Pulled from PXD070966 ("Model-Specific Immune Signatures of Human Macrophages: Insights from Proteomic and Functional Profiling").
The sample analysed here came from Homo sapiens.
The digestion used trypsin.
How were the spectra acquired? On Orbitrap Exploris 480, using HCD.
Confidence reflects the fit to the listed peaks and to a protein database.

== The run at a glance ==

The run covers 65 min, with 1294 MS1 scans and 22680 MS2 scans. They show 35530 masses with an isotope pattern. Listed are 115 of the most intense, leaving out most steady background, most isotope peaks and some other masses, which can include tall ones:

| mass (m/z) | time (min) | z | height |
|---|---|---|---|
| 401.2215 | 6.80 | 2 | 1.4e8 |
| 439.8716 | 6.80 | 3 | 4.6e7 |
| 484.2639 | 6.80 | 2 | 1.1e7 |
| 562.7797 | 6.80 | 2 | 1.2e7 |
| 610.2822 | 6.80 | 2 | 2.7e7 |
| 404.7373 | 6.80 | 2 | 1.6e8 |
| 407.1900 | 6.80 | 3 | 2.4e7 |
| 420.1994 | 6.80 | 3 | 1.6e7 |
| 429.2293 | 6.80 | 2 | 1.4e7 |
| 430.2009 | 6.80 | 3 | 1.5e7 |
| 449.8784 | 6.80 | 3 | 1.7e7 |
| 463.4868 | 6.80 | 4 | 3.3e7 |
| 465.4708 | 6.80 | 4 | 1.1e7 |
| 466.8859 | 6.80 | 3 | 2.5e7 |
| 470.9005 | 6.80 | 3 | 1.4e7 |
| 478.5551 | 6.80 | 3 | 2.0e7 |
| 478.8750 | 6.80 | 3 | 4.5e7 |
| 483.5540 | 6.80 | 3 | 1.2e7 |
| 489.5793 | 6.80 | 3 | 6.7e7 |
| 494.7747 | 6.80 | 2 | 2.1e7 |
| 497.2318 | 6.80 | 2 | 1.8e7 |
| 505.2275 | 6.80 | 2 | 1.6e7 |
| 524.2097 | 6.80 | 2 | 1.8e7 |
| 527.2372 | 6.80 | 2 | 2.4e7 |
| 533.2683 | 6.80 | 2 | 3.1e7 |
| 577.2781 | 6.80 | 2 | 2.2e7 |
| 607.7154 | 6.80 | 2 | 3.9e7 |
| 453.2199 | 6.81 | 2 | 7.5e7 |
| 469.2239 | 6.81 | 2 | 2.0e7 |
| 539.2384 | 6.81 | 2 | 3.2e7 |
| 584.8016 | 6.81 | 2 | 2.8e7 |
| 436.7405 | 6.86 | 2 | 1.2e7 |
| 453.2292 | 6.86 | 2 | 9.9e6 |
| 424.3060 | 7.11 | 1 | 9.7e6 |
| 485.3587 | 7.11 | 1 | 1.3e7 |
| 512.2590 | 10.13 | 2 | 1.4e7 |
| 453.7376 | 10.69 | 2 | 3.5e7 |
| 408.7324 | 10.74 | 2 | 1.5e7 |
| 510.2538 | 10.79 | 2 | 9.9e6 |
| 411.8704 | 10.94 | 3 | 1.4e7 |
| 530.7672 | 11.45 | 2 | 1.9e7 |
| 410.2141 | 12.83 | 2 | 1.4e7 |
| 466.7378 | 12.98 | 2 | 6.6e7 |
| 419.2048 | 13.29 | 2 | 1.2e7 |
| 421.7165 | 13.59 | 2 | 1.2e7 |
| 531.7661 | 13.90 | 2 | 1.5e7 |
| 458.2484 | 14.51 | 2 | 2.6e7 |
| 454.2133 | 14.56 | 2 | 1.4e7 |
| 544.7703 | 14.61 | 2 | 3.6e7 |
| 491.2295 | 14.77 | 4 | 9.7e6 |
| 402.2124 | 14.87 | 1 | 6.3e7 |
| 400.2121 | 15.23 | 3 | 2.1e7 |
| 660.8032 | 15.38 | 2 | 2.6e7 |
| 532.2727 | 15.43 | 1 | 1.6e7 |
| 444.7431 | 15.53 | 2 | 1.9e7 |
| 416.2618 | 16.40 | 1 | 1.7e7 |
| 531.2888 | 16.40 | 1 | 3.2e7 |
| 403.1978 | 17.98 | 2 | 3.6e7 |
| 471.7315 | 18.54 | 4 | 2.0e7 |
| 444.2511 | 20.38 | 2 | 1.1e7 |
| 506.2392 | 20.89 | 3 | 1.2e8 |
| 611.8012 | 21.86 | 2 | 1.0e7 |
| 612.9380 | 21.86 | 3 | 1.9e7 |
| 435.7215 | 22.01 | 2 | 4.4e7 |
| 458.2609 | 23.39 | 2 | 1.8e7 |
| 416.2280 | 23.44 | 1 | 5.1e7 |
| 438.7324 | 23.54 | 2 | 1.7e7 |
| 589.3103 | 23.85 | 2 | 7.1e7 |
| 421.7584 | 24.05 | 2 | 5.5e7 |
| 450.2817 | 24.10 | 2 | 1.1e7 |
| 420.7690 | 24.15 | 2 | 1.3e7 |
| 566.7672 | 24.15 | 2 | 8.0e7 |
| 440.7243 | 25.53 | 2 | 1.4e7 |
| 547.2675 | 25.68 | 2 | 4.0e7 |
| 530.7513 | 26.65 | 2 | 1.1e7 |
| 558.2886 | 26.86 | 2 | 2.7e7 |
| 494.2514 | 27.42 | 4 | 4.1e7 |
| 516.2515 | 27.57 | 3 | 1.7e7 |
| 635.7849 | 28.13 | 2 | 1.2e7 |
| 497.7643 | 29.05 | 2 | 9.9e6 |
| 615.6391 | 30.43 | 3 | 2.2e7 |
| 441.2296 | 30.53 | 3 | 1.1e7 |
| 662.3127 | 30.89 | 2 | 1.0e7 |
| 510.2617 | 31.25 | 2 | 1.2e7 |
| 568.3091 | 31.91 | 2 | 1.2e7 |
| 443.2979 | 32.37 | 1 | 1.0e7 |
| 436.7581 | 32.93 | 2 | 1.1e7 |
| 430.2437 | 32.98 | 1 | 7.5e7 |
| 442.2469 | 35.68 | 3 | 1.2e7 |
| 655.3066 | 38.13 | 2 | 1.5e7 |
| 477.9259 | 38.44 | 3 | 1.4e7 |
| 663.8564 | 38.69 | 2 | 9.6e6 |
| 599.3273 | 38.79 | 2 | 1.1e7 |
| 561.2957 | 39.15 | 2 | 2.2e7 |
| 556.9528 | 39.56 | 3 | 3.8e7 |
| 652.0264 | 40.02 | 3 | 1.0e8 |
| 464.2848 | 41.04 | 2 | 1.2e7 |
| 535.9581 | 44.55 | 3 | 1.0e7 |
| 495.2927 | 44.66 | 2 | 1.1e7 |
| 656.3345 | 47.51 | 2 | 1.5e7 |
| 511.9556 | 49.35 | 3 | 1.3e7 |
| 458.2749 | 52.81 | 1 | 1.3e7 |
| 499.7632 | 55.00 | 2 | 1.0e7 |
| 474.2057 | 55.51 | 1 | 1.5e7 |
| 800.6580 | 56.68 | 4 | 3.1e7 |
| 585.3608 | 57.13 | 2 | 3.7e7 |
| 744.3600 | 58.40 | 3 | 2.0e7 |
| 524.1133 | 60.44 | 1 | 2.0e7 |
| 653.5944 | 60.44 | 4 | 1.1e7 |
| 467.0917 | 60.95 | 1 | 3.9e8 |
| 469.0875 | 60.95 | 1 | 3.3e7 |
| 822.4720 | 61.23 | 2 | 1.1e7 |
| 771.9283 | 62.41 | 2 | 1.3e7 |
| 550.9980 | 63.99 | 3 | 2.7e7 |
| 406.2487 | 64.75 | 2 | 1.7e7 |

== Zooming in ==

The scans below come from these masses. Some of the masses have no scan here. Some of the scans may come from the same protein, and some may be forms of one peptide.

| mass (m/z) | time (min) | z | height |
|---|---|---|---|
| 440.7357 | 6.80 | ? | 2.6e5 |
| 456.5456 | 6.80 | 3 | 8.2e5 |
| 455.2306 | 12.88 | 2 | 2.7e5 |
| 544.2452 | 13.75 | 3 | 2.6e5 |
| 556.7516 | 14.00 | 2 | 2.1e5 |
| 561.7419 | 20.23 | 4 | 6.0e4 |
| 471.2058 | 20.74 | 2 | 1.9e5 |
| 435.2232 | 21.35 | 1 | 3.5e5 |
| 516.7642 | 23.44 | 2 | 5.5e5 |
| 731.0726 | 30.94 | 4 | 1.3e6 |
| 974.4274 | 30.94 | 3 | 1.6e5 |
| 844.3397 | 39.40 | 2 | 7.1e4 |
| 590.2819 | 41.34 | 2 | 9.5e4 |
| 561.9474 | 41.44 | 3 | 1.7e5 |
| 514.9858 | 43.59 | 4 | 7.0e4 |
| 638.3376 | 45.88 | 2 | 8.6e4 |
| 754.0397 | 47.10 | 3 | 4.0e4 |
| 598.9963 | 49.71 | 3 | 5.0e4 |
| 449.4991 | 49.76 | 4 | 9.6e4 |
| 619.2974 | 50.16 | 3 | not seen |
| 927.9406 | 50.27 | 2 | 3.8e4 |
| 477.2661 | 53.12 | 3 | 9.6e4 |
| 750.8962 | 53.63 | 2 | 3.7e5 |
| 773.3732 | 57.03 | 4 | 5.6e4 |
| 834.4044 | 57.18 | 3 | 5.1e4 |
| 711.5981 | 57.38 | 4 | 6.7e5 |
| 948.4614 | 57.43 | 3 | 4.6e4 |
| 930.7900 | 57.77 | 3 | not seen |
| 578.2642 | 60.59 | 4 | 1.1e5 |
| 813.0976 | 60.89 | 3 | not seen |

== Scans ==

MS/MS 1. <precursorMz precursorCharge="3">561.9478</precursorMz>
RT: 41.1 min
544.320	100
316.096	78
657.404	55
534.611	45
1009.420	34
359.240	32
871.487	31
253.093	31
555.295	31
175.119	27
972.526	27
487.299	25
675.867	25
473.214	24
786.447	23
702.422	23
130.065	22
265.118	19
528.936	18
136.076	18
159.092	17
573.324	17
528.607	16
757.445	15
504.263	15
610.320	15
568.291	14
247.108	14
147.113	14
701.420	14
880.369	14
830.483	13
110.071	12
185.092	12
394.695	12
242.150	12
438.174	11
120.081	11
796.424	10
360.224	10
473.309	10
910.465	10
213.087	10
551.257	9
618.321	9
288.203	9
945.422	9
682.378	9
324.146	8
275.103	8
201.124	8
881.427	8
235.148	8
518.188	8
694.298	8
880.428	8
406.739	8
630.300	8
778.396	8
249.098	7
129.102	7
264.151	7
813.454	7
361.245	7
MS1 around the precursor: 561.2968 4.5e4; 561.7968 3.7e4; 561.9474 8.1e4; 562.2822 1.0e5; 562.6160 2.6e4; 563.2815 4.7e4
Putative IDs: {"EGM[Oxidation]LQHWELGQALR": "99%"}
Source protein: Lysosomal acid phosphatase (ACP2, P11117)
Marked peaks: 175.119: y1 | 288.203: y2 | 359.240: y3 | 487.299: y4 | 544.320: y5 | 657.404: y6 | 786.447: y7 | 972.526: y8 | 555.295: y9++ | 675.867: y11++ | 264.151: y5-NH3++ | 610.320: y10-H2O++ | 316.096: b3-H2O | 694.298: b6-H2O | 880.369: b7-H2O | 1009.420: b8-H2O | 242.150: internal LQ | 324.146: internal HW | 110.071: immonium H | 159.092: immonium W

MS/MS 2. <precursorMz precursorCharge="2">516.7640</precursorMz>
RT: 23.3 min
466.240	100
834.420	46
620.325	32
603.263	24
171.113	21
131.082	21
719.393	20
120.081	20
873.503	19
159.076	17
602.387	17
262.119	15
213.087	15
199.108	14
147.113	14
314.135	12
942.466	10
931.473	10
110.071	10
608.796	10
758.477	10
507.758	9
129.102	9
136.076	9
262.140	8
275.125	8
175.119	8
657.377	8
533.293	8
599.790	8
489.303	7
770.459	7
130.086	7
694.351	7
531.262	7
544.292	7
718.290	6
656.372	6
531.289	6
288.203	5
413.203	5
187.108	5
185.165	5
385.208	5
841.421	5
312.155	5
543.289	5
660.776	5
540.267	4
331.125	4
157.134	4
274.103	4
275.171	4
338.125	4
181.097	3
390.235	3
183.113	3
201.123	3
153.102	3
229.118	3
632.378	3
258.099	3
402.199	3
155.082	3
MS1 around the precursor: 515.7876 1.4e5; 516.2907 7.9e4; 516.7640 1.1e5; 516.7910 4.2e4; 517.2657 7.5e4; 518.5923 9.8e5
Putative IDs: {"TPDVSSALDK": "99%"}
Source protein: Apolipoprotein C-I (APOC1, P02654)
Marked peaks: 147.113: y1 | 262.140: y2 | 533.293: y5 | 620.325: y6 | 719.393: y7 | 834.420: y8 | 931.473: y9 | 466.240: y9++ | 199.108: b2 | 314.135: b3 | 413.203: b4 | 129.102: y1-H2O | 130.086: y1-NH3 | 181.097: b2-H2O | 171.113: a2 | 385.208: a4 | 507.758: parent-H2O++ | 131.082: internal SA-CO | 159.076: internal SA | 187.108: internal VS | 201.123: internal LD-CO | 213.087: internal PD | 229.118: internal LD | 312.155: internal PDV

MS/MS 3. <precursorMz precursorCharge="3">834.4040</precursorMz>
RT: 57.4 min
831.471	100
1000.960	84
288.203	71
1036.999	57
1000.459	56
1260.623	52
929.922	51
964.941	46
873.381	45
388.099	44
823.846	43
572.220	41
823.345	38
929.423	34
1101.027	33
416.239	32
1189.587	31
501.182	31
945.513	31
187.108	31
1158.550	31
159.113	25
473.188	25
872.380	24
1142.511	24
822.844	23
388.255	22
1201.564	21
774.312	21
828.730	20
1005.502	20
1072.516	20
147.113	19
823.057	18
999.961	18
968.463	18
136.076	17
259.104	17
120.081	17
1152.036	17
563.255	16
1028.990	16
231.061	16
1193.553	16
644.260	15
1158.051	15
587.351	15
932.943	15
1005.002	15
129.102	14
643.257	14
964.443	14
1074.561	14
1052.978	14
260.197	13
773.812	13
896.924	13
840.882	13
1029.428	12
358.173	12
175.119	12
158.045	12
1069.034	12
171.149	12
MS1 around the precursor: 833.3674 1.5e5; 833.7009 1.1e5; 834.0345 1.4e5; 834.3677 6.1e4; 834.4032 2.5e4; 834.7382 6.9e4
Putative IDs: none found

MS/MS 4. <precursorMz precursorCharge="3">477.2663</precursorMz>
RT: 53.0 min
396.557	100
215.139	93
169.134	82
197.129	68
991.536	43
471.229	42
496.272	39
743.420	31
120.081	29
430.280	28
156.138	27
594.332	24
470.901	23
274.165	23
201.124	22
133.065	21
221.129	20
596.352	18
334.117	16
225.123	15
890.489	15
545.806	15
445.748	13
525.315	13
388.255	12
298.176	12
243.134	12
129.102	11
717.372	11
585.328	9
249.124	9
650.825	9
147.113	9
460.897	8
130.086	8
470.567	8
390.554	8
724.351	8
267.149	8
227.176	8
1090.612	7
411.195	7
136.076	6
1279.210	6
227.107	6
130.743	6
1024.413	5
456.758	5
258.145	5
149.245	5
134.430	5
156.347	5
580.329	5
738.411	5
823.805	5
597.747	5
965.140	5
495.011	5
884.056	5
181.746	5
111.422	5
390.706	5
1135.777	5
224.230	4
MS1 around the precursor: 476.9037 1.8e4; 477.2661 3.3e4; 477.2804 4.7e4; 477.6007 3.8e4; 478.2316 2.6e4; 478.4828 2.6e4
Putative IDs: {"ELPVTFFAHLQK": "99%"}
Source protein: Leucine-rich repeat-containing protein 25 (LRRC25, Q8N386)
Marked peaks: 147.113: y1 | 388.255: y3 | 525.315: y4 | 596.352: y5 | 743.420: y6 | 890.489: y7 | 445.748: y7++ | 991.536: y8 | 496.272: y8++ | 1090.612: y9 | 545.806: y9++ | 594.332: y10++ | 396.557: y10+++ | 243.134: b2 | 129.102: y1-H2O | 130.086: y1-NH3 | 258.145: y2-NH3 | 585.328: y10-H2O++ | 225.123: b2-H2O | 215.139: a2 | 298.176: internal PVT | 120.081: immonium F

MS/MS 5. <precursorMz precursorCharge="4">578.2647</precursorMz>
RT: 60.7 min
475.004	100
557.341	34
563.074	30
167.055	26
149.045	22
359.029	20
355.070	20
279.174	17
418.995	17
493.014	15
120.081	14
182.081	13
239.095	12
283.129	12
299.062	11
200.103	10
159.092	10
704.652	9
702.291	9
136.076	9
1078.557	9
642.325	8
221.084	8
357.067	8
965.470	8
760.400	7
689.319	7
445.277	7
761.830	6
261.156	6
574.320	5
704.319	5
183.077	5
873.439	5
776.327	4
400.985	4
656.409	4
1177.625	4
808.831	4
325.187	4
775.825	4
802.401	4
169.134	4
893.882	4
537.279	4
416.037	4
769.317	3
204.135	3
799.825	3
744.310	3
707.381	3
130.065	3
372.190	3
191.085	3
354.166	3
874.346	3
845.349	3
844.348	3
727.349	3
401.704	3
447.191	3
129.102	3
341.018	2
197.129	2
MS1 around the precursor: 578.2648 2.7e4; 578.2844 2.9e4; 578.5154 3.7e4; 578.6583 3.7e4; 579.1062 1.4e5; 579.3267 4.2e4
Putative IDs: {"AQPVQVAEGSEPDGFWEALGGK, carrying a calcium ion in place of two protons (+37.947 Da) at an undetermined site": "40%"}
Source protein: Gelsolin (GSN, P06396), if the peptide is right
Marked peaks: 204.135: y2 | 261.156: y3 | 445.277: y5 | 574.320: y6 | 760.400: y7 | 744.310: y14++ | 808.831: y15++ | 844.348: y16++ | 893.882: y17++ | 200.103: b2 | 129.102: y1-H2O | 372.190: y7-NH3++ | 799.825: y15-H2O++ | 183.077: b2-NH3 | 120.081: immonium F | 159.092: immonium W

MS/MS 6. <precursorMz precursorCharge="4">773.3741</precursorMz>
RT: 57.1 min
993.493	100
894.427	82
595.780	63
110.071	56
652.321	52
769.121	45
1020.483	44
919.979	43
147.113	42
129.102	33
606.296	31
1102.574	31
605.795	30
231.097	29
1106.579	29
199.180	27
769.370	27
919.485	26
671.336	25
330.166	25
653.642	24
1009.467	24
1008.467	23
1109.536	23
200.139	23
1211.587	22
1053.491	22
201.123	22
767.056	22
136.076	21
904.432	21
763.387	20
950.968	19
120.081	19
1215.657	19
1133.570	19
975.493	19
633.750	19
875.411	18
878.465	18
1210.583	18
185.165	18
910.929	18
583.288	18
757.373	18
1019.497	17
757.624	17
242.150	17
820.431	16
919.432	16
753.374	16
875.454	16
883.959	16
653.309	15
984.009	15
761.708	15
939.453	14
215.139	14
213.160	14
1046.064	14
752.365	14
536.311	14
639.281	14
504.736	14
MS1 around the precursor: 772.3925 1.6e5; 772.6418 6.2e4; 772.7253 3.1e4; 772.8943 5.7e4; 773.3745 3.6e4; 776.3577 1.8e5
Putative IDs: {"KM[Oxidation]DEYVASLHLPSFDAHLTELTDDQAK": "90%"}
Source protein: S-adenosylhomocysteine hydrolase-like protein 1 (AHCYL1, O43865)
Marked peaks: 147.113: y1 | 919.432: y8 | 1020.483: y9 | 1133.570: y10 | 671.336: y12++ | 894.427: y16++ | 950.968: y17++ | 1019.497: y18++ | 1053.491: b9 | 595.780: b10++ | 652.321: b11++ | 875.411: b15++ | 910.929: b16++ | 653.309: b17+++ | 129.102: y1-H2O | 200.139: y2-H2O | 201.123: y2-NH3 | 757.373: parent-CH4SO++++ | 769.121: parent-NH3++++ | 330.166: internal LTD | 110.071: immonium H | 120.081: immonium F | 136.076: immonium Y | 653.642: b17+++ 13C | 757.624: parent-CH4SO++++ 13C | 769.370: parent-NH3++++ 13C

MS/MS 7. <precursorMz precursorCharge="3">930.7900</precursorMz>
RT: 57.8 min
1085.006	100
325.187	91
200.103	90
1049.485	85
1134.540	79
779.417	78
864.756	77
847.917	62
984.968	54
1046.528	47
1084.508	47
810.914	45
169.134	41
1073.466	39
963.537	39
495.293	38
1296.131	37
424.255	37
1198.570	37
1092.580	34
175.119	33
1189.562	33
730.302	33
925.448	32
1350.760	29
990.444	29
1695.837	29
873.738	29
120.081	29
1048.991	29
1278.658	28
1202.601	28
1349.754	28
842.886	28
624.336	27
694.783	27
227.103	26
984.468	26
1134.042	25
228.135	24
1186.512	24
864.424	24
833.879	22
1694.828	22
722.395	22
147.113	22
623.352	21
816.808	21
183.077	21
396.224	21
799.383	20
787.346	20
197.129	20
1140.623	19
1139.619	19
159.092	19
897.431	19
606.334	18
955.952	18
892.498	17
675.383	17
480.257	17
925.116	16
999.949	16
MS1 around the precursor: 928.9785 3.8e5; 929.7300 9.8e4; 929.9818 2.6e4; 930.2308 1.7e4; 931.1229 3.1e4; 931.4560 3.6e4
Putative IDs: {"AQPVQVAEGSEPDGFWEALGGK[Carbamidomethyl]AAYR": "75%"}
Source protein: Gelsolin (GSN, P06396), if the peptide is right
Marked peaks: 175.119: y1 | 480.257: y4 | 722.395: y6 | 779.417: y7 | 892.498: y8 | 963.537: y9 | 1092.580: y10 | 1278.658: y11 | 1694.828: y15 | 847.917: y15++ | 955.952: y17++ | 984.468: y18++ | 1048.991: y19++ | 1084.508: y20++ | 1134.042: y21++ | 1296.131: y24++ | 864.424: y24+++ | 200.103: b2 | 396.224: b4 | 623.352: b6 | 1189.562: y22-NH3++ | 183.077: b2-NH3 | 925.116: parent-NH3+++ | 228.135: internal LGG | 325.187: internal QPV | 424.255: internal PVQV | 495.293: internal PVQVA | 624.336: internal PVQVAE | 120.081: immonium F | 159.092: immonium W | 925.448: parent-NH3+++ 13C | 984.968: y18++ 13C | 1085.006: y20++ 13C | 1695.837: y15 13C

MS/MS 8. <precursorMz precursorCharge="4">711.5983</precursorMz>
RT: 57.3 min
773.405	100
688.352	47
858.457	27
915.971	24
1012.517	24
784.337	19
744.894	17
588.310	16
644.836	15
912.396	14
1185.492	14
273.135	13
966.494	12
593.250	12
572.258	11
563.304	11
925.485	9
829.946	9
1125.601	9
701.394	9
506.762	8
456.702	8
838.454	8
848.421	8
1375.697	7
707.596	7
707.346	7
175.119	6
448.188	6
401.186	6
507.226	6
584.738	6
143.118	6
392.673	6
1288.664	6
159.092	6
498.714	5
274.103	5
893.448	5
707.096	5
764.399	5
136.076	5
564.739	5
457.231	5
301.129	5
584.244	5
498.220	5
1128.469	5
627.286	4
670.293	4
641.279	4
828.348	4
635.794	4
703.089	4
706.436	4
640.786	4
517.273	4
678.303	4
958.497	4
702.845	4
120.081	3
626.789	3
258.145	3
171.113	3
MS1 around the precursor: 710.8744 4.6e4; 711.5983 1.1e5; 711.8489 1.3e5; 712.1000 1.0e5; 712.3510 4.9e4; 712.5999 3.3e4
Putative IDs: {"NWRDPDQTDGLGLSYLSSHIANVER": "99%"}
Source protein: Gelsolin (GSN, P06396)
Marked peaks: 175.119: y1 | 517.273: y4 | 588.310: y5 | 701.394: y6 | 838.454: y7 | 925.485: y8 | 1012.517: y9 | 506.762: y9++ | 1125.601: y10 | 563.304: y10++ | 1288.664: y11 | 644.836: y11++ | 1375.697: y12 | 688.352: y12++ | 744.894: y13++ | 773.405: y14++ | 829.946: y15++ | 858.457: y16++ | 915.971: y17++ | 966.494: y18++ | 848.421: y23+++ | 301.129: b2 | 457.231: b3 | 572.258: b4 | 784.337: b6 | 392.673: b6++ | 912.396: b7 | 456.702: b7++ | 507.226: b8++ | 1128.469: b9 | 564.739: b9++ | 1185.492: b10 | 593.250: b10++ | 678.303: b12++ | 764.399: y14-H2O++ | 448.188: b7-NH3++ | 498.220: b8-H2O++ | 498.714: b8-NH3++ | 584.244: b10-H2O++ | 584.738: b10-NH3++ | 640.786: b11-H2O++ | 641.279: b11-NH3++ | 273.135: a2 | 707.096: parent-H2O++++ | 707.346: parent-NH3++++ | 143.118: internal GL-CO | 171.113: internal GL | 258.145: internal GLS | 274.103: internal TDG | 136.076: immonium Y | 159.092: immonium W | 707.596: parent-NH3++++ 13C

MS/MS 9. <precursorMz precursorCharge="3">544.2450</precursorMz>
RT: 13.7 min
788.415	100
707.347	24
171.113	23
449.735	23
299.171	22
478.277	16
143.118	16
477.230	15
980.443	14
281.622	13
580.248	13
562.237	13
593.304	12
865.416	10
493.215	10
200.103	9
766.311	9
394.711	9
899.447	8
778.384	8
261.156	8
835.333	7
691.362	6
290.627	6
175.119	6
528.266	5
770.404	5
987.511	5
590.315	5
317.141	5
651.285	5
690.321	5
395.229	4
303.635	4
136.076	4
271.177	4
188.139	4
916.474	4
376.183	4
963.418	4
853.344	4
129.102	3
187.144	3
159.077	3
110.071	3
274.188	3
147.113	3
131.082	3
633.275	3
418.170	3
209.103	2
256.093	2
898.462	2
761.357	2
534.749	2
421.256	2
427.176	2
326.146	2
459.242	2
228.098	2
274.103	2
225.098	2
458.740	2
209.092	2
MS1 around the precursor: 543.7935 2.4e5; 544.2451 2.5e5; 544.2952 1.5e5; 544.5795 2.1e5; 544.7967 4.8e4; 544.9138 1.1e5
Putative IDs: {"HSGPNSADSANDGFVR": "99%"}
Source protein: Heterogeneous nuclear ribonucleoprotein F (HNRNPF, P52597)
Marked peaks: 175.119: y1 | 274.188: y2 | 421.256: y3 | 478.277: y4 | 593.304: y5 | 707.347: y6 | 778.384: y7 | 865.416: y8 | 980.443: y9 | 225.098: b2 | 493.215: b5 | 580.248: b6 | 290.627: b6++ | 651.285: b7 | 326.146: b7++ | 766.311: b8 | 853.344: b9 | 427.176: b9++ | 690.321: y6-NH3 | 761.357: y7-NH3 | 963.418: y9-NH3 | 562.237: b6-H2O | 281.622: b6-H2O++ | 633.275: b7-H2O | 317.141: b7-H2O++ | 835.333: b9-H2O | 418.170: b9-H2O++ | 256.093: internal SAD-H2O | 274.103: internal SAD | 110.071: immonium H
Likely co-fragmented peptide: VAQPTITDNK (2+, m/z 543.79): 147.113: y1 | 171.113: b2 | 261.156: y2 | 299.171: b3 | 376.183: y3 | 477.230: y4 | 590.315: y5 | 691.362: y6 | 788.415: y7 | 916.474: y8 | 987.511: y9

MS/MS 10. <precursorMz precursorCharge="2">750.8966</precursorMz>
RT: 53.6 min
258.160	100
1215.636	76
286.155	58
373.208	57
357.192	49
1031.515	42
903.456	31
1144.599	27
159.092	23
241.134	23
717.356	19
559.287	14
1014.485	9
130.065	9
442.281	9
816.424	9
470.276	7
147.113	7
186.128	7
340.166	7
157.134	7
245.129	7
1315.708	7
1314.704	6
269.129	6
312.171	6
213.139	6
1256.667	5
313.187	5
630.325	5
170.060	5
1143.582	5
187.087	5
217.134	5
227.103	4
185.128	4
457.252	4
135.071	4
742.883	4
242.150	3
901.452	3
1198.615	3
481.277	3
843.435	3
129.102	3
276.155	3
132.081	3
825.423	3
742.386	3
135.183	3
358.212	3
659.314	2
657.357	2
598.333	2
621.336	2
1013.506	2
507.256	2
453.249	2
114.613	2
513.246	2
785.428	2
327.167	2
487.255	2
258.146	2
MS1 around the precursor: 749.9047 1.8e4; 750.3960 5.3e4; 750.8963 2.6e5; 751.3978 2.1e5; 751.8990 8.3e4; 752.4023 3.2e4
Putative IDs: {"WVAIQSVSAWPEK": "99%"}
Source protein: Cytosolic non-specific dipeptidase (CNDP2, Q96KP4)
Marked peaks: 147.113: y1 | 276.155: y2 | 373.208: y3 | 559.287: y4 | 630.325: y5 | 717.356: y6 | 816.424: y7 | 903.456: y8 | 1031.515: y9 | 1144.599: y10 | 1215.636: y11 | 1314.704: y12 | 286.155: b2 | 357.192: b3 | 470.276: b4 | 598.333: b5 | 129.102: y1-H2O | 258.146: y2-H2O | 1013.506: y9-H2O | 1014.485: y9-NH3 | 507.256: y9-H2O++ | 1198.615: y11-NH3 | 258.160: a2 | 442.281: a4 | 742.386: parent-NH3++ | 157.134: internal AI-CO | 185.128: internal AI | 227.103: internal PE | 242.150: internal IQ | 313.187: internal AIQ | 159.092: immonium W | 742.883: parent-NH3++ 13C | 1315.708: y12 13C
Likely co-fragmented peptide: PFLELDTNLPANR (2+, m/z 750.40): 245.129: b2 | 358.212: b3 | 457.252: y4 | 487.255: b4 | 785.428: y7

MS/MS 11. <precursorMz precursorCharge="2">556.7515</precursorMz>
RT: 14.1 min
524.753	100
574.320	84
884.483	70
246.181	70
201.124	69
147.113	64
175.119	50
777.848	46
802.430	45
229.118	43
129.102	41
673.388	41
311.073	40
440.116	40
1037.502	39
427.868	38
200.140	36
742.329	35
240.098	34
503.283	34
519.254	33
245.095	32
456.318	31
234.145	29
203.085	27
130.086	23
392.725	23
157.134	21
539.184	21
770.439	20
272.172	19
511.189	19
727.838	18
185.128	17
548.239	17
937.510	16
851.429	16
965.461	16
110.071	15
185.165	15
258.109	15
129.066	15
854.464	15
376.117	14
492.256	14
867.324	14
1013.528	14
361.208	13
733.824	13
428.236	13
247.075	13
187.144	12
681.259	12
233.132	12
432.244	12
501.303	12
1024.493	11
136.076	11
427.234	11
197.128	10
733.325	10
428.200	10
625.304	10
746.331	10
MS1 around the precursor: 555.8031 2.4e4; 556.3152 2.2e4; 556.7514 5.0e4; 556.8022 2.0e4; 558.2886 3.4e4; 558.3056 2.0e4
Putative IDs: {"M[Oxidation]M[Dioxidation]EVAAADVK": "90%"}
Source protein: Cytosolic non-specific dipeptidase (CNDP2, Q96KP4)
Marked peaks: 147.113: y1 | 246.181: y2 | 361.208: y3 | 432.244: y4 | 503.283: y5 | 574.320: y6 | 673.388: y7 | 802.430: y8 | 965.461: y9 | 311.073: b2 | 440.116: b3 | 539.184: b4 | 681.259: b6 | 867.324: b8 | 129.102: y1-H2O | 130.086: y1-NH3 | 247.075: b2-CH4SO | 376.117: b3-CH4SO | 511.189: a4 | 524.753: parent-CH4SO++ | 548.239: parent-NH3++ | 258.109: internal AAD

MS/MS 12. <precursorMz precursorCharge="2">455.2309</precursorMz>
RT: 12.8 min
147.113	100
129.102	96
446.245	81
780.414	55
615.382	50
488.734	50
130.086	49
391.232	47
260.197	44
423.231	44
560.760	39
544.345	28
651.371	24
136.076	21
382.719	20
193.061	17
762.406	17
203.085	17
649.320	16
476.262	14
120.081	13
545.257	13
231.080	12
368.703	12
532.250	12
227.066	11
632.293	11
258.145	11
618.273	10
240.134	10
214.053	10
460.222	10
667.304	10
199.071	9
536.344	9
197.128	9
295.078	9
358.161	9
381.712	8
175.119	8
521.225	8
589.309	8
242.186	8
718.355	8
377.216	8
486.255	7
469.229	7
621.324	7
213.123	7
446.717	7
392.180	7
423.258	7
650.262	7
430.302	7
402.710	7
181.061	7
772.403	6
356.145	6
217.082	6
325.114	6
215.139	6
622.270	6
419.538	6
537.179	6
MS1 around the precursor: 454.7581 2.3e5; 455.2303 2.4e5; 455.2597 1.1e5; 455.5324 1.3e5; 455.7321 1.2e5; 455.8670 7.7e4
Putative IDs: {"M[Oxidation]M[Oxidation]ANGILK": "99%"}
Source protein: Adenosylhomocysteinase (AHCY, P23526)
Marked peaks: 147.113: y1 | 260.197: y2 | 430.302: y4 | 544.345: y5 | 615.382: y6 | 381.712: y7++ | 295.078: b2 | 537.179: b5 | 650.262: b6 | 129.102: y1-H2O | 130.086: y1-NH3 | 242.186: y2-H2O | 231.080: b2-CH4SO | 622.270: a6 | 423.231: parent-CH4SO++ | 446.717: parent-NH3++

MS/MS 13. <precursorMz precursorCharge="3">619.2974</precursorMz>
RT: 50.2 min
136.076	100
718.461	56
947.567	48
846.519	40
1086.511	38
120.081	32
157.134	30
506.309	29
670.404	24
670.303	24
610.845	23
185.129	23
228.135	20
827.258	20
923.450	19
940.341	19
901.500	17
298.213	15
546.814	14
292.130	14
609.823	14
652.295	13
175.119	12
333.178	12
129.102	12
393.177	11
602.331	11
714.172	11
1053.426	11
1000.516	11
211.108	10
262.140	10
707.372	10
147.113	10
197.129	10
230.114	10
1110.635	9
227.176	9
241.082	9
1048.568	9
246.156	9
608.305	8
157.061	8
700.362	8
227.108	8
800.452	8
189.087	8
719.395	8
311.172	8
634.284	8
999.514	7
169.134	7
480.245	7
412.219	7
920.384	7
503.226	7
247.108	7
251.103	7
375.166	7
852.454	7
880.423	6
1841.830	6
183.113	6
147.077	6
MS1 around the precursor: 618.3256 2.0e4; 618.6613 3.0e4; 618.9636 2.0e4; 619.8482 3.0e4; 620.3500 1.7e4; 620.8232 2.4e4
Putative IDs: {"EEPVNTVYSEVQFADK picked at isotope +1": "99%"}
Source protein: SLAM family member 5 (CD84, Q9UIB8)
Marked peaks: 147.113: y1 | 262.140: y2 | 333.178: y3 | 480.245: y4 | 608.305: y5 | 707.372: y6 | 923.450: y8 | 1086.511: y9 | 670.303: b6 | 129.102: y1-H2O | 241.082: b2-H2O | 652.295: b6-H2O | 311.172: internal PVN | 412.219: internal PVNT | 120.081: immonium F | 136.076: immonium Y

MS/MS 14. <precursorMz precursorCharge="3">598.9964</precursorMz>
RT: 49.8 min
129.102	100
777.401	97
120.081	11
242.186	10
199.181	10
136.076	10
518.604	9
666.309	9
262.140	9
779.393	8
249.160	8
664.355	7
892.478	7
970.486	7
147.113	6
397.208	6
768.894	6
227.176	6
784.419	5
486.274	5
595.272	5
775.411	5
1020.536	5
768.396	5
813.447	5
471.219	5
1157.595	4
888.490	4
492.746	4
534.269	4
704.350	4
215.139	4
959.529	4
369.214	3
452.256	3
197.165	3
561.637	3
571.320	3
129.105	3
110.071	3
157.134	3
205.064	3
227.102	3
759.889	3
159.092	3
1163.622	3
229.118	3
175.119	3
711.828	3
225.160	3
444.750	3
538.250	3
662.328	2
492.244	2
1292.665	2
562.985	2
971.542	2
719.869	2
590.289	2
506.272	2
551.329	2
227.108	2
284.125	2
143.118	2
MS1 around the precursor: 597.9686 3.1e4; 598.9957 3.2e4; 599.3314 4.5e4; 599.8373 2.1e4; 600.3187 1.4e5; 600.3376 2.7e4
Putative IDs: {"LKPEGLHQLLAGFEDK": "99%"}
Source protein: Inosine triphosphate pyrophosphatase (ITPA, Q9BY32)
Marked peaks: 147.113: y1 | 262.140: y2 | 538.250: y4 | 595.272: y5 | 666.309: y6 | 779.393: y7 | 892.478: y8 | 1020.536: y9 | 1157.595: y10 | 664.355: y12++ | 777.401: y14++ | 518.604: y14+++ | 242.186: b2 | 452.256: b8++ | 129.102: y1-H2O | 719.869: y13-H2O++ | 768.396: y14-H2O++ | 768.894: y14-NH3++ | 225.160: b2-NH3 | 199.181: internal LL-CO | 227.102: internal PE | 227.176: internal LL | 284.125: internal PEG | 397.208: internal PEGL | 534.269: internal PEGLH | 662.328: internal PEGLHQ | 110.071: immonium H | 120.081: immonium F

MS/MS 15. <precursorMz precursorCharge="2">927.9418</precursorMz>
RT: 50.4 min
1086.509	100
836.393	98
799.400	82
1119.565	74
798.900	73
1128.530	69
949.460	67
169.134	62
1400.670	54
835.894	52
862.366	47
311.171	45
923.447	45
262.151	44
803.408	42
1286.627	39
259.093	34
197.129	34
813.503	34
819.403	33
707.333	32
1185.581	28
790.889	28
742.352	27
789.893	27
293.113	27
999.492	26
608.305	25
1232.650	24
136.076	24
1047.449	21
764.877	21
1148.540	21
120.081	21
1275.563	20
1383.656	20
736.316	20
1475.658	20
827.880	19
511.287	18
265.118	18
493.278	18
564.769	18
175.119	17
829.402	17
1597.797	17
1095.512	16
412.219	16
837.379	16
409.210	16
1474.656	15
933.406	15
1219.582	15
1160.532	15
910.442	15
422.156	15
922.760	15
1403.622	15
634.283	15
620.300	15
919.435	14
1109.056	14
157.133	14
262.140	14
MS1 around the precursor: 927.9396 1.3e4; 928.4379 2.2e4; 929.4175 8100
Putative IDs: {"EEPVNTVYSEVQFADK": "98%"}
Source protein: SLAM family member 5 (CD84, Q9UIB8)
Marked peaks: 262.140: y2 | 608.305: y5 | 923.447: y8 | 1086.509: y9 | 1185.581: y10 | 1286.627: y11 | 1400.670: y12 | 798.900: y14++ | 259.093: b2 | 1383.656: y12-NH3 | 789.893: y14-H2O++ | 919.435: parent-NH3++ | 311.171: internal PVN | 412.219: internal PVNT | 511.287: internal PVNTV | 120.081: immonium F | 136.076: immonium Y | 799.400: y14++ 13C

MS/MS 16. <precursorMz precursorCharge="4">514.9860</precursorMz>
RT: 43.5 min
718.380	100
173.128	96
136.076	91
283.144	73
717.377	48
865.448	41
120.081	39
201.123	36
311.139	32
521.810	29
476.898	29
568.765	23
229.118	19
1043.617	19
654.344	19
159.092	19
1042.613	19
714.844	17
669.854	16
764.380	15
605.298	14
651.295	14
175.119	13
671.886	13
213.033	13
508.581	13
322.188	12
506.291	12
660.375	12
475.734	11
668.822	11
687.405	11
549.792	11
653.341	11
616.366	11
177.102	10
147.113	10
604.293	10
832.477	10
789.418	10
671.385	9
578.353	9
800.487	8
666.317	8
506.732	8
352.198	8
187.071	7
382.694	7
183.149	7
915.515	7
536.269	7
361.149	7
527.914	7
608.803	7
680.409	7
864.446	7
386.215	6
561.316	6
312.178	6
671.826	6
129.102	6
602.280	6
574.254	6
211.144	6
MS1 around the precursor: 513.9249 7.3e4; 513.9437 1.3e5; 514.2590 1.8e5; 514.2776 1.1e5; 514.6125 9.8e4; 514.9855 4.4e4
Putative IDs: {"SIM[Oxidation]EPM[Oxidation]SLDAWLDSHHR": "99%"}
Source protein: 3-hydroxyanthranilate 3,4-dioxygenase (HAAO, P46952)
Marked peaks: 175.119: y1 | 312.178: y2 | 536.269: y4 | 651.295: y5 | 764.380: y6 | 382.694: y6++ | 475.734: y7++ | 568.765: y9++ | 668.822: y11++ | 201.123: b2 | 574.254: b5 | 173.128: a2 | 159.092: immonium W
Likely co-fragmented peptide: IDLAVGDVVK (2+, m/z 514.80): 147.113: y1 | 229.118: b2 | 616.366: y6 | 687.405: y7 | 800.487: y8 | 915.515: y9

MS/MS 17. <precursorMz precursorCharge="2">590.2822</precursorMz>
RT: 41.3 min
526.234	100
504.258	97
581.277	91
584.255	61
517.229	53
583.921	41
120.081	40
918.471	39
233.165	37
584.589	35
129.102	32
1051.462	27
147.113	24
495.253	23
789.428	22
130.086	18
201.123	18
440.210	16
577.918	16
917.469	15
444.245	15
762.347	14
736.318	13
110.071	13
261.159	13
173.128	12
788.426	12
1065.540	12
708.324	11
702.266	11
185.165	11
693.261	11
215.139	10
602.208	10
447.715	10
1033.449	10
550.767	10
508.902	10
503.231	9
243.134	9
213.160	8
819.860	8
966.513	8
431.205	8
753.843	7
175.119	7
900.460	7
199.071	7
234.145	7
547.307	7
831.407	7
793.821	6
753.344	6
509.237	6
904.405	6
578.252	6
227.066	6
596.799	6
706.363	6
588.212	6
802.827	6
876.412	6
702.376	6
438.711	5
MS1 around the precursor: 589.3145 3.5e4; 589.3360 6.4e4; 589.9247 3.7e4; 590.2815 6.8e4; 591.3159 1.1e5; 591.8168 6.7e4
Putative IDs: {"KDISAMEEEK": "80%"}
Source protein: Intraflagellar transport protein 81 homolog (IFT81, Q8WYA0), if the peptide is right
Marked peaks: 147.113: y1 | 736.318: y6 | 1051.462: y9 | 526.234: y9++ | 444.245: b4 | 904.405: b8 | 1033.449: b9 | 517.229: b9++ | 129.102: y1-H2O | 130.086: y1-NH3 | 876.412: a8 | 581.277: parent-H2O++

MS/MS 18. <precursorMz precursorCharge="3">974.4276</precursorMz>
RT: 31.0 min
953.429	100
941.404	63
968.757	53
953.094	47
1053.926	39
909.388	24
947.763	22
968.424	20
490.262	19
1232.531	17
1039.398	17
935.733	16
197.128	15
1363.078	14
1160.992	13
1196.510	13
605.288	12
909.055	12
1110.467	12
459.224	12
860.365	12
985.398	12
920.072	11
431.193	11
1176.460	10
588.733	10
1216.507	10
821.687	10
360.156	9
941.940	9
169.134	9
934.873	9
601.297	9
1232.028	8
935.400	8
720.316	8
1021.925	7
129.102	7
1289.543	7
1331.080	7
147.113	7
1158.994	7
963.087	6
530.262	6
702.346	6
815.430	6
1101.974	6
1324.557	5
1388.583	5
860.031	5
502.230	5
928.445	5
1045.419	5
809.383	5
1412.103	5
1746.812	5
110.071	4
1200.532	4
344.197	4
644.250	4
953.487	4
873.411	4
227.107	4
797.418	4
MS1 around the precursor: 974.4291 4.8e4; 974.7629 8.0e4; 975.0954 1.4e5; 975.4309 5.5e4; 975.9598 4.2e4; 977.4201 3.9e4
Putative IDs: {"VPFDAATLHTSTAM[Dioxidation]AAQHGM[Oxidation]DDDGTGQK": "85%"}
Source protein: Gelsolin (GSN, P06396)
Marked peaks: 147.113: y1 | 490.262: y5 | 605.288: y6 | 720.316: y7 | 1039.398: y10 | 1176.460: y11 | 588.733: y11++ | 934.873: y18++ | 985.398: y19++ | 1053.926: y20++ | 1110.467: y21++ | 1160.992: y22++ | 1196.510: y23++ | 1232.028: y24++ | 1289.543: y25++ | 860.031: y25+++ | 1363.078: y26++ | 909.055: y26+++ | 941.404: y27+++ | 197.128: b2 | 344.197: b3 | 459.224: b4 | 530.262: b5 | 601.297: b6 | 702.346: b7 | 815.430: b8 | 809.383: b16++ | 873.411: b17++ | 941.940: b18++ | 1158.994: b22++ | 1216.507: b23++ | 129.102: y1-H2O | 644.250: y12-NH3++ | 1021.925: y20-CH4SO++ | 1045.419: y20-NH3++ | 1331.080: y26-CH4SO++ | 797.418: b8-H2O | 169.134: a2 | 953.094: parent-CH4SO+++ | 968.424: parent-H2O+++ | 968.757: parent-NH3+++ | 360.156: internal PFD | 431.193: internal PFDA | 502.230: internal PFDAA | 110.071: immonium H | 860.365: y25+++ 13C | 909.388: y26+++ 13C | 953.429: parent-CH4SO+++ 13C | 1232.531: y24++ 13C

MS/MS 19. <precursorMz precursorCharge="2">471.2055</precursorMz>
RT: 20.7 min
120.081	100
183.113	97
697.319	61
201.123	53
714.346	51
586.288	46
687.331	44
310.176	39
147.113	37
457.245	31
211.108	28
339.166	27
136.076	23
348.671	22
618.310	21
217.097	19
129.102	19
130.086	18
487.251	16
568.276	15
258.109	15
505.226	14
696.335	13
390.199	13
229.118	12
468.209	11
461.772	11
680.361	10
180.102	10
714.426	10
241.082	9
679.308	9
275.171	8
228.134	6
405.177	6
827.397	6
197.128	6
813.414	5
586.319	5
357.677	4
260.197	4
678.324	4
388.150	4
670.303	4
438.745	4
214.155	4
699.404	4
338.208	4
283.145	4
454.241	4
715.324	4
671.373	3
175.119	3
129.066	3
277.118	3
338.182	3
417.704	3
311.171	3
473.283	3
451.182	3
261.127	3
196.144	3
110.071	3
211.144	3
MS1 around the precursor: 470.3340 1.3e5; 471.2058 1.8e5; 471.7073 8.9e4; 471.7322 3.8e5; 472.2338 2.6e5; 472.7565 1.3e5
Putative IDs: {"FDAAM[Oxidation]NEK": "95%"}
Source protein: Dynein axonemal heavy chain 8 (DNAH8, Q96JB1)
Marked peaks: 147.113: y1 | 390.199: y3 | 679.308: y6 | 405.177: b4 | 129.102: y1-H2O | 130.086: y1-NH3 | 120.081: immonium F
Likely co-fragmented peptide: EVQEFYK (2+, m/z 471.73): 229.118: b2 | 310.176: y2 | 457.245: y3 | 586.288: y4 | 714.346: y5 | 813.414: y6

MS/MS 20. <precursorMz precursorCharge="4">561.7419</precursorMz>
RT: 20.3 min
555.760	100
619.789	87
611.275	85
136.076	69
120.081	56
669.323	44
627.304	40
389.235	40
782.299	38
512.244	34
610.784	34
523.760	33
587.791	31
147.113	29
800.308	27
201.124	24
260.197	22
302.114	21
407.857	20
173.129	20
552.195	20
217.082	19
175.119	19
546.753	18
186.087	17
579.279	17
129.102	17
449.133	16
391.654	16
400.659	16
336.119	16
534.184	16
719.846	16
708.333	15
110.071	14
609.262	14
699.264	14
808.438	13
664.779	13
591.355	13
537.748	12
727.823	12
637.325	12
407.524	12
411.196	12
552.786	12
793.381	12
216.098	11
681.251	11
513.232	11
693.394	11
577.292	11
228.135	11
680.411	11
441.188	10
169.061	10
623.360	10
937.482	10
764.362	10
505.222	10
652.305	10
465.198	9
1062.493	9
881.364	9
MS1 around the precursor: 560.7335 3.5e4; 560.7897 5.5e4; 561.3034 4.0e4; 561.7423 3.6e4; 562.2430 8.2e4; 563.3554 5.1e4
Putative IDs: {"YGDSEFTVQSTTGH[Oxidation]C[Carbamidomethyl]VHM[Oxidation]R": "20%", "YGDSEFTVQSTTGHC[Carbamidomethyl]VH[Oxidation]M[Oxidation]R": "20%"}
Positional isomers that this scan does not fully resolve.
Source protein: Heterogeneous nuclear ribonucleoprotein F (HNRNPF, P52597), if the peptide is right
Marked peaks for the leading candidate: 175.119: y1 | 609.262: y10++ | 336.119: b3 | 552.195: b5 | 699.264: b6 | 800.308: b7 | 664.779: y11-NH3++ | 534.184: b5-H2O | 681.251: b6-H2O | 782.299: b7-H2O | 881.364: b8-H2O | 465.198: internal SEFT | 110.071: immonium H | 120.081: immonium F | 136.076: immonium Y

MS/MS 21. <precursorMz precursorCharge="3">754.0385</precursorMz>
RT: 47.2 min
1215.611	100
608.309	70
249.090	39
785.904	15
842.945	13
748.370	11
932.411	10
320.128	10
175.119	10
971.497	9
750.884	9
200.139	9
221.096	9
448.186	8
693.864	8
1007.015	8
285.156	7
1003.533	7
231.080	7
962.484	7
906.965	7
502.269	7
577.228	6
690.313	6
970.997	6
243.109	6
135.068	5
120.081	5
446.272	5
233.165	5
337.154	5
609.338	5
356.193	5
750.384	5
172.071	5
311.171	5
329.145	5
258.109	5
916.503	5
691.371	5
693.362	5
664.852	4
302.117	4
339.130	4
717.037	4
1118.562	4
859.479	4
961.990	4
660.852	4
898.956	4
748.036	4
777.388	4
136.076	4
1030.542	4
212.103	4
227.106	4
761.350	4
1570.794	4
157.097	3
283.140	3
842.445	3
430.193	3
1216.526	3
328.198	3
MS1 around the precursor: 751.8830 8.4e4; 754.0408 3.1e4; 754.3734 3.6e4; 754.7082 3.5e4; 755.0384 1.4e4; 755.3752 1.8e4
Putative IDs: {"M[Oxidation]TAQELANGIPDSGHLYASIR": "99%"}
Source protein: Presequence protease, mitochondrial (PITRM1, Q5JRX3)
Marked peaks: 175.119: y1 | 446.272: y4 | 609.338: y5 | 859.479: y7 | 916.503: y8 | 1003.533: y9 | 502.269: y9++ | 1118.562: y10 | 1215.611: y11 | 608.309: y11++ | 664.852: y12++ | 693.362: y13++ | 750.384: y14++ | 1570.794: y15 | 785.904: y15++ | 842.445: y16++ | 906.965: y17++ | 970.997: y18++ | 249.090: b2 | 320.128: b3 | 448.186: b4 | 577.228: b5 | 690.313: b6 | 761.350: b7 | 932.411: b9 | 777.388: y15-NH3++ | 961.990: y18-H2O++ | 962.484: y18-NH3++ | 231.080: b2-H2O | 302.117: b3-H2O | 221.096: a2 | 748.036: parent-H2O+++ | 748.370: parent-NH3+++ | 172.071: internal NG | 243.109: internal ANG | 258.109: internal QE | 285.156: internal NGI | 329.145: internal AQE | 356.193: internal LANG | 430.193: internal TAQE | 136.076: immonium Y | 971.497: y18++ 13C

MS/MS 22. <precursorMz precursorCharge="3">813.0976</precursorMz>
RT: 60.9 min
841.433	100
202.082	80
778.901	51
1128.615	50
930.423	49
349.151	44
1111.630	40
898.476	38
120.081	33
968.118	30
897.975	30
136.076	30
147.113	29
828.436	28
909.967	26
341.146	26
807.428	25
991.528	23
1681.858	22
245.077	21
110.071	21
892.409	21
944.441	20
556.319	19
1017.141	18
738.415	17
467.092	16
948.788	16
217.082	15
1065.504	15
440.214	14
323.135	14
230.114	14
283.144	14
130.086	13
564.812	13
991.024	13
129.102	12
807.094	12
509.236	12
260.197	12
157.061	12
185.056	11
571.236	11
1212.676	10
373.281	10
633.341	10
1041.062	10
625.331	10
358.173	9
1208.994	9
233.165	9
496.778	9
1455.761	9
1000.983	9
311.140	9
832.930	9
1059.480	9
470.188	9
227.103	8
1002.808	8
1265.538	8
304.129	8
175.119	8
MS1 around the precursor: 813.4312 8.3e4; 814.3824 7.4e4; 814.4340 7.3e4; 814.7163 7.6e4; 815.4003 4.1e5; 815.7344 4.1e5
Putative IDs: {"QTQVSVLPEGGETPLFK[Carbamidomethyl]QFFK": "35%"}
Source protein: Gelsolin (GSN, P06396), if the peptide is right
Marked peaks: 147.113: y1 | 1111.630: y8 | 556.319: y8++ | 1212.676: y9 | 1455.761: y12 | 1681.858: y14 | 841.433: y14++ | 897.975: y15++ | 991.024: y17++ | 230.114: b2 | 358.173: b3 | 129.102: y1-H2O | 130.086: y1-NH3 | 341.146: b3-NH3 | 440.214: b4-NH3 | 625.331: b6-H2O | 738.415: b7-H2O | 807.094: parent-H2O+++ | 807.428: parent-NH3+++ | 470.188: internal PEGGE | 571.236: internal PEGGET | 120.081: immonium F | 898.476: y15++ 13C | 991.528: y17++ 13C

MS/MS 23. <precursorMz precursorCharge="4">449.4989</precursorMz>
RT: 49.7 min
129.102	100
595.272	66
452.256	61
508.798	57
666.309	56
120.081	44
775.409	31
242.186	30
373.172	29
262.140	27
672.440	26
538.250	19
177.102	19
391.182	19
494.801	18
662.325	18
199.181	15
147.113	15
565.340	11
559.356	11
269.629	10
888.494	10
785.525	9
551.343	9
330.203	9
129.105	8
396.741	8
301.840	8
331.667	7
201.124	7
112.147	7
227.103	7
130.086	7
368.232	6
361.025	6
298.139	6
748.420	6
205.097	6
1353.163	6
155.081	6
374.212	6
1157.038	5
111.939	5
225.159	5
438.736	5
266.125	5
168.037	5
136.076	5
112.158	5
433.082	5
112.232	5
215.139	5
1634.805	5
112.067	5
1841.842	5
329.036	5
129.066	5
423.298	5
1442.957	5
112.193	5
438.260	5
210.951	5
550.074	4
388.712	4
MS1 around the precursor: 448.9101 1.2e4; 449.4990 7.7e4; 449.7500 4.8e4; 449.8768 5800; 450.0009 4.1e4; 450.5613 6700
Same neutral mass as scan 14, in a different charge state and at about the same time. Shared peaks include scan 14's b2, b8++, y1, y2, y4, y5 and y6.
Putative IDs: {"LKPEGLHQLLAGFEDK": "99%"}
Source protein: Inosine triphosphate pyrophosphatase (ITPA, Q9BY32)
Marked peaks: 147.113: y1 | 262.140: y2 | 391.182: y3 | 538.250: y4 | 269.629: y4++ | 595.272: y5 | 298.139: y5++ | 666.309: y6 | 242.186: b2 | 452.256: b8++ | 301.840: b8+++ | 508.798: b9++ | 565.340: b10++ | 129.102: y1-H2O | 130.086: y1-NH3 | 373.172: y3-H2O | 225.159: b2-NH3 | 129.066: internal AG | 177.102: internal GF-CO | 205.097: internal GF | 227.103: internal PE | 266.125: internal HQ | 662.325: internal PEGLHQ | 120.081: immonium F

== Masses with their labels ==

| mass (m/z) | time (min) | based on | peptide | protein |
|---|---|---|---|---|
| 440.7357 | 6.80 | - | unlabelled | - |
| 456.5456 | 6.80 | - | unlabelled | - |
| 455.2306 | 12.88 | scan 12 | M[Oxidation]M[Oxidation]ANGILK | AHCY |
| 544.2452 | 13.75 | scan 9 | HSGPNSADSANDGFVR | HNRNPF |
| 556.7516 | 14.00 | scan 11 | M[Oxidation]M[Dioxidation]EVAAADVK | CNDP2 |
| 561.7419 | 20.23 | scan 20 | YGDSEFTVQSTTGH[Oxidation]C[Carbamidomethyl]VHM[Oxidation]R (only a guess) | HNRNPF, if the peptide is right |
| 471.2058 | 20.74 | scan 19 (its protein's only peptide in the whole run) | FDAAM[Oxidation]NEK | DNAH8 (rests on one peptide) |
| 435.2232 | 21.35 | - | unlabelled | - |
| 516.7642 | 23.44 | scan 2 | TPDVSSALDK | APOC1 |
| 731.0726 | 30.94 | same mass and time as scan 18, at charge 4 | VPFDAATLHTSTAM[Dioxidation]AAQHGM[Oxidation]DDDGTGQK | GSN |
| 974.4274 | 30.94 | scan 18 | VPFDAATLHTSTAM[Dioxidation]AAQHGM[Oxidation]DDDGTGQK | GSN |
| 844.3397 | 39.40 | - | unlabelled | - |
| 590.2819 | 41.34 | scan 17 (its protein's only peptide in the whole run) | KDISAMEEEK (uncertain) | IFT81, if the peptide is right (rests on one peptide) |
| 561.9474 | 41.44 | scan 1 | EGM[Oxidation]LQHWELGQALR | ACP2 |
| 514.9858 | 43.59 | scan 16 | SIM[Oxidation]EPM[Oxidation]SLDAWLDSHHR | HAAO |
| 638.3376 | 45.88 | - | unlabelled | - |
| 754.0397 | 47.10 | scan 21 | M[Oxidation]TAQELANGIPDSGHLYASIR | PITRM1 |
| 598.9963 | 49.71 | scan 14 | LKPEGLHQLLAGFEDK | ITPA |
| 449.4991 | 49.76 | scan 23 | LKPEGLHQLLAGFEDK | ITPA |
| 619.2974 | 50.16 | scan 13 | EEPVNTVYSEVQFADK picked at isotope +1 | CD84 |
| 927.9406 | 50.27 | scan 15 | EEPVNTVYSEVQFADK | CD84 |
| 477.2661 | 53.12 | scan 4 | ELPVTFFAHLQK | LRRC25 |
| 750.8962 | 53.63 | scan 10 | WVAIQSVSAWPEK | CNDP2 |
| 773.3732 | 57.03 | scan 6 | KM[Oxidation]DEYVASLHLPSFDAHLTELTDDQAK | AHCYL1 |
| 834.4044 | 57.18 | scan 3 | unlabelled | - |
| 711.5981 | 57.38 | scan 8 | NWRDPDQTDGLGLSYLSSHIANVER | GSN |
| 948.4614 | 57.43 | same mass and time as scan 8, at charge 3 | NWRDPDQTDGLGLSYLSSHIANVER | GSN |
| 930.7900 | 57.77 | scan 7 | AQPVQVAEGSEPDGFWEALGGK[Carbamidomethyl]AAYR (uncertain) | GSN, if the peptide is right |
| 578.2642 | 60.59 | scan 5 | AQPVQVAEGSEPDGFWEALGGK and a calcium ion in place of two protons (+37.947 Da), position not fixed by the fragments (only a guess) | GSN, if the peptide is right |
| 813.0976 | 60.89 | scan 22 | QTQVSVLPEGGETPLFK[Carbamidomethyl]QFFK (only a guess) | GSN, if the peptide is right |

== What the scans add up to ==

- Scans 8 and 18: 2 peptides of Gelsolin (GSN, P06396). These scans cover residues 395-447 of its 782 residues. Scans 5, 7 and 22 may belong here too.
- Scans 10 and 11: 2 peptides of Cytosolic non-specific dipeptidase (CNDP2, Q96KP4). These scans cover residues 25-37 and 44-53 of its 475 residues.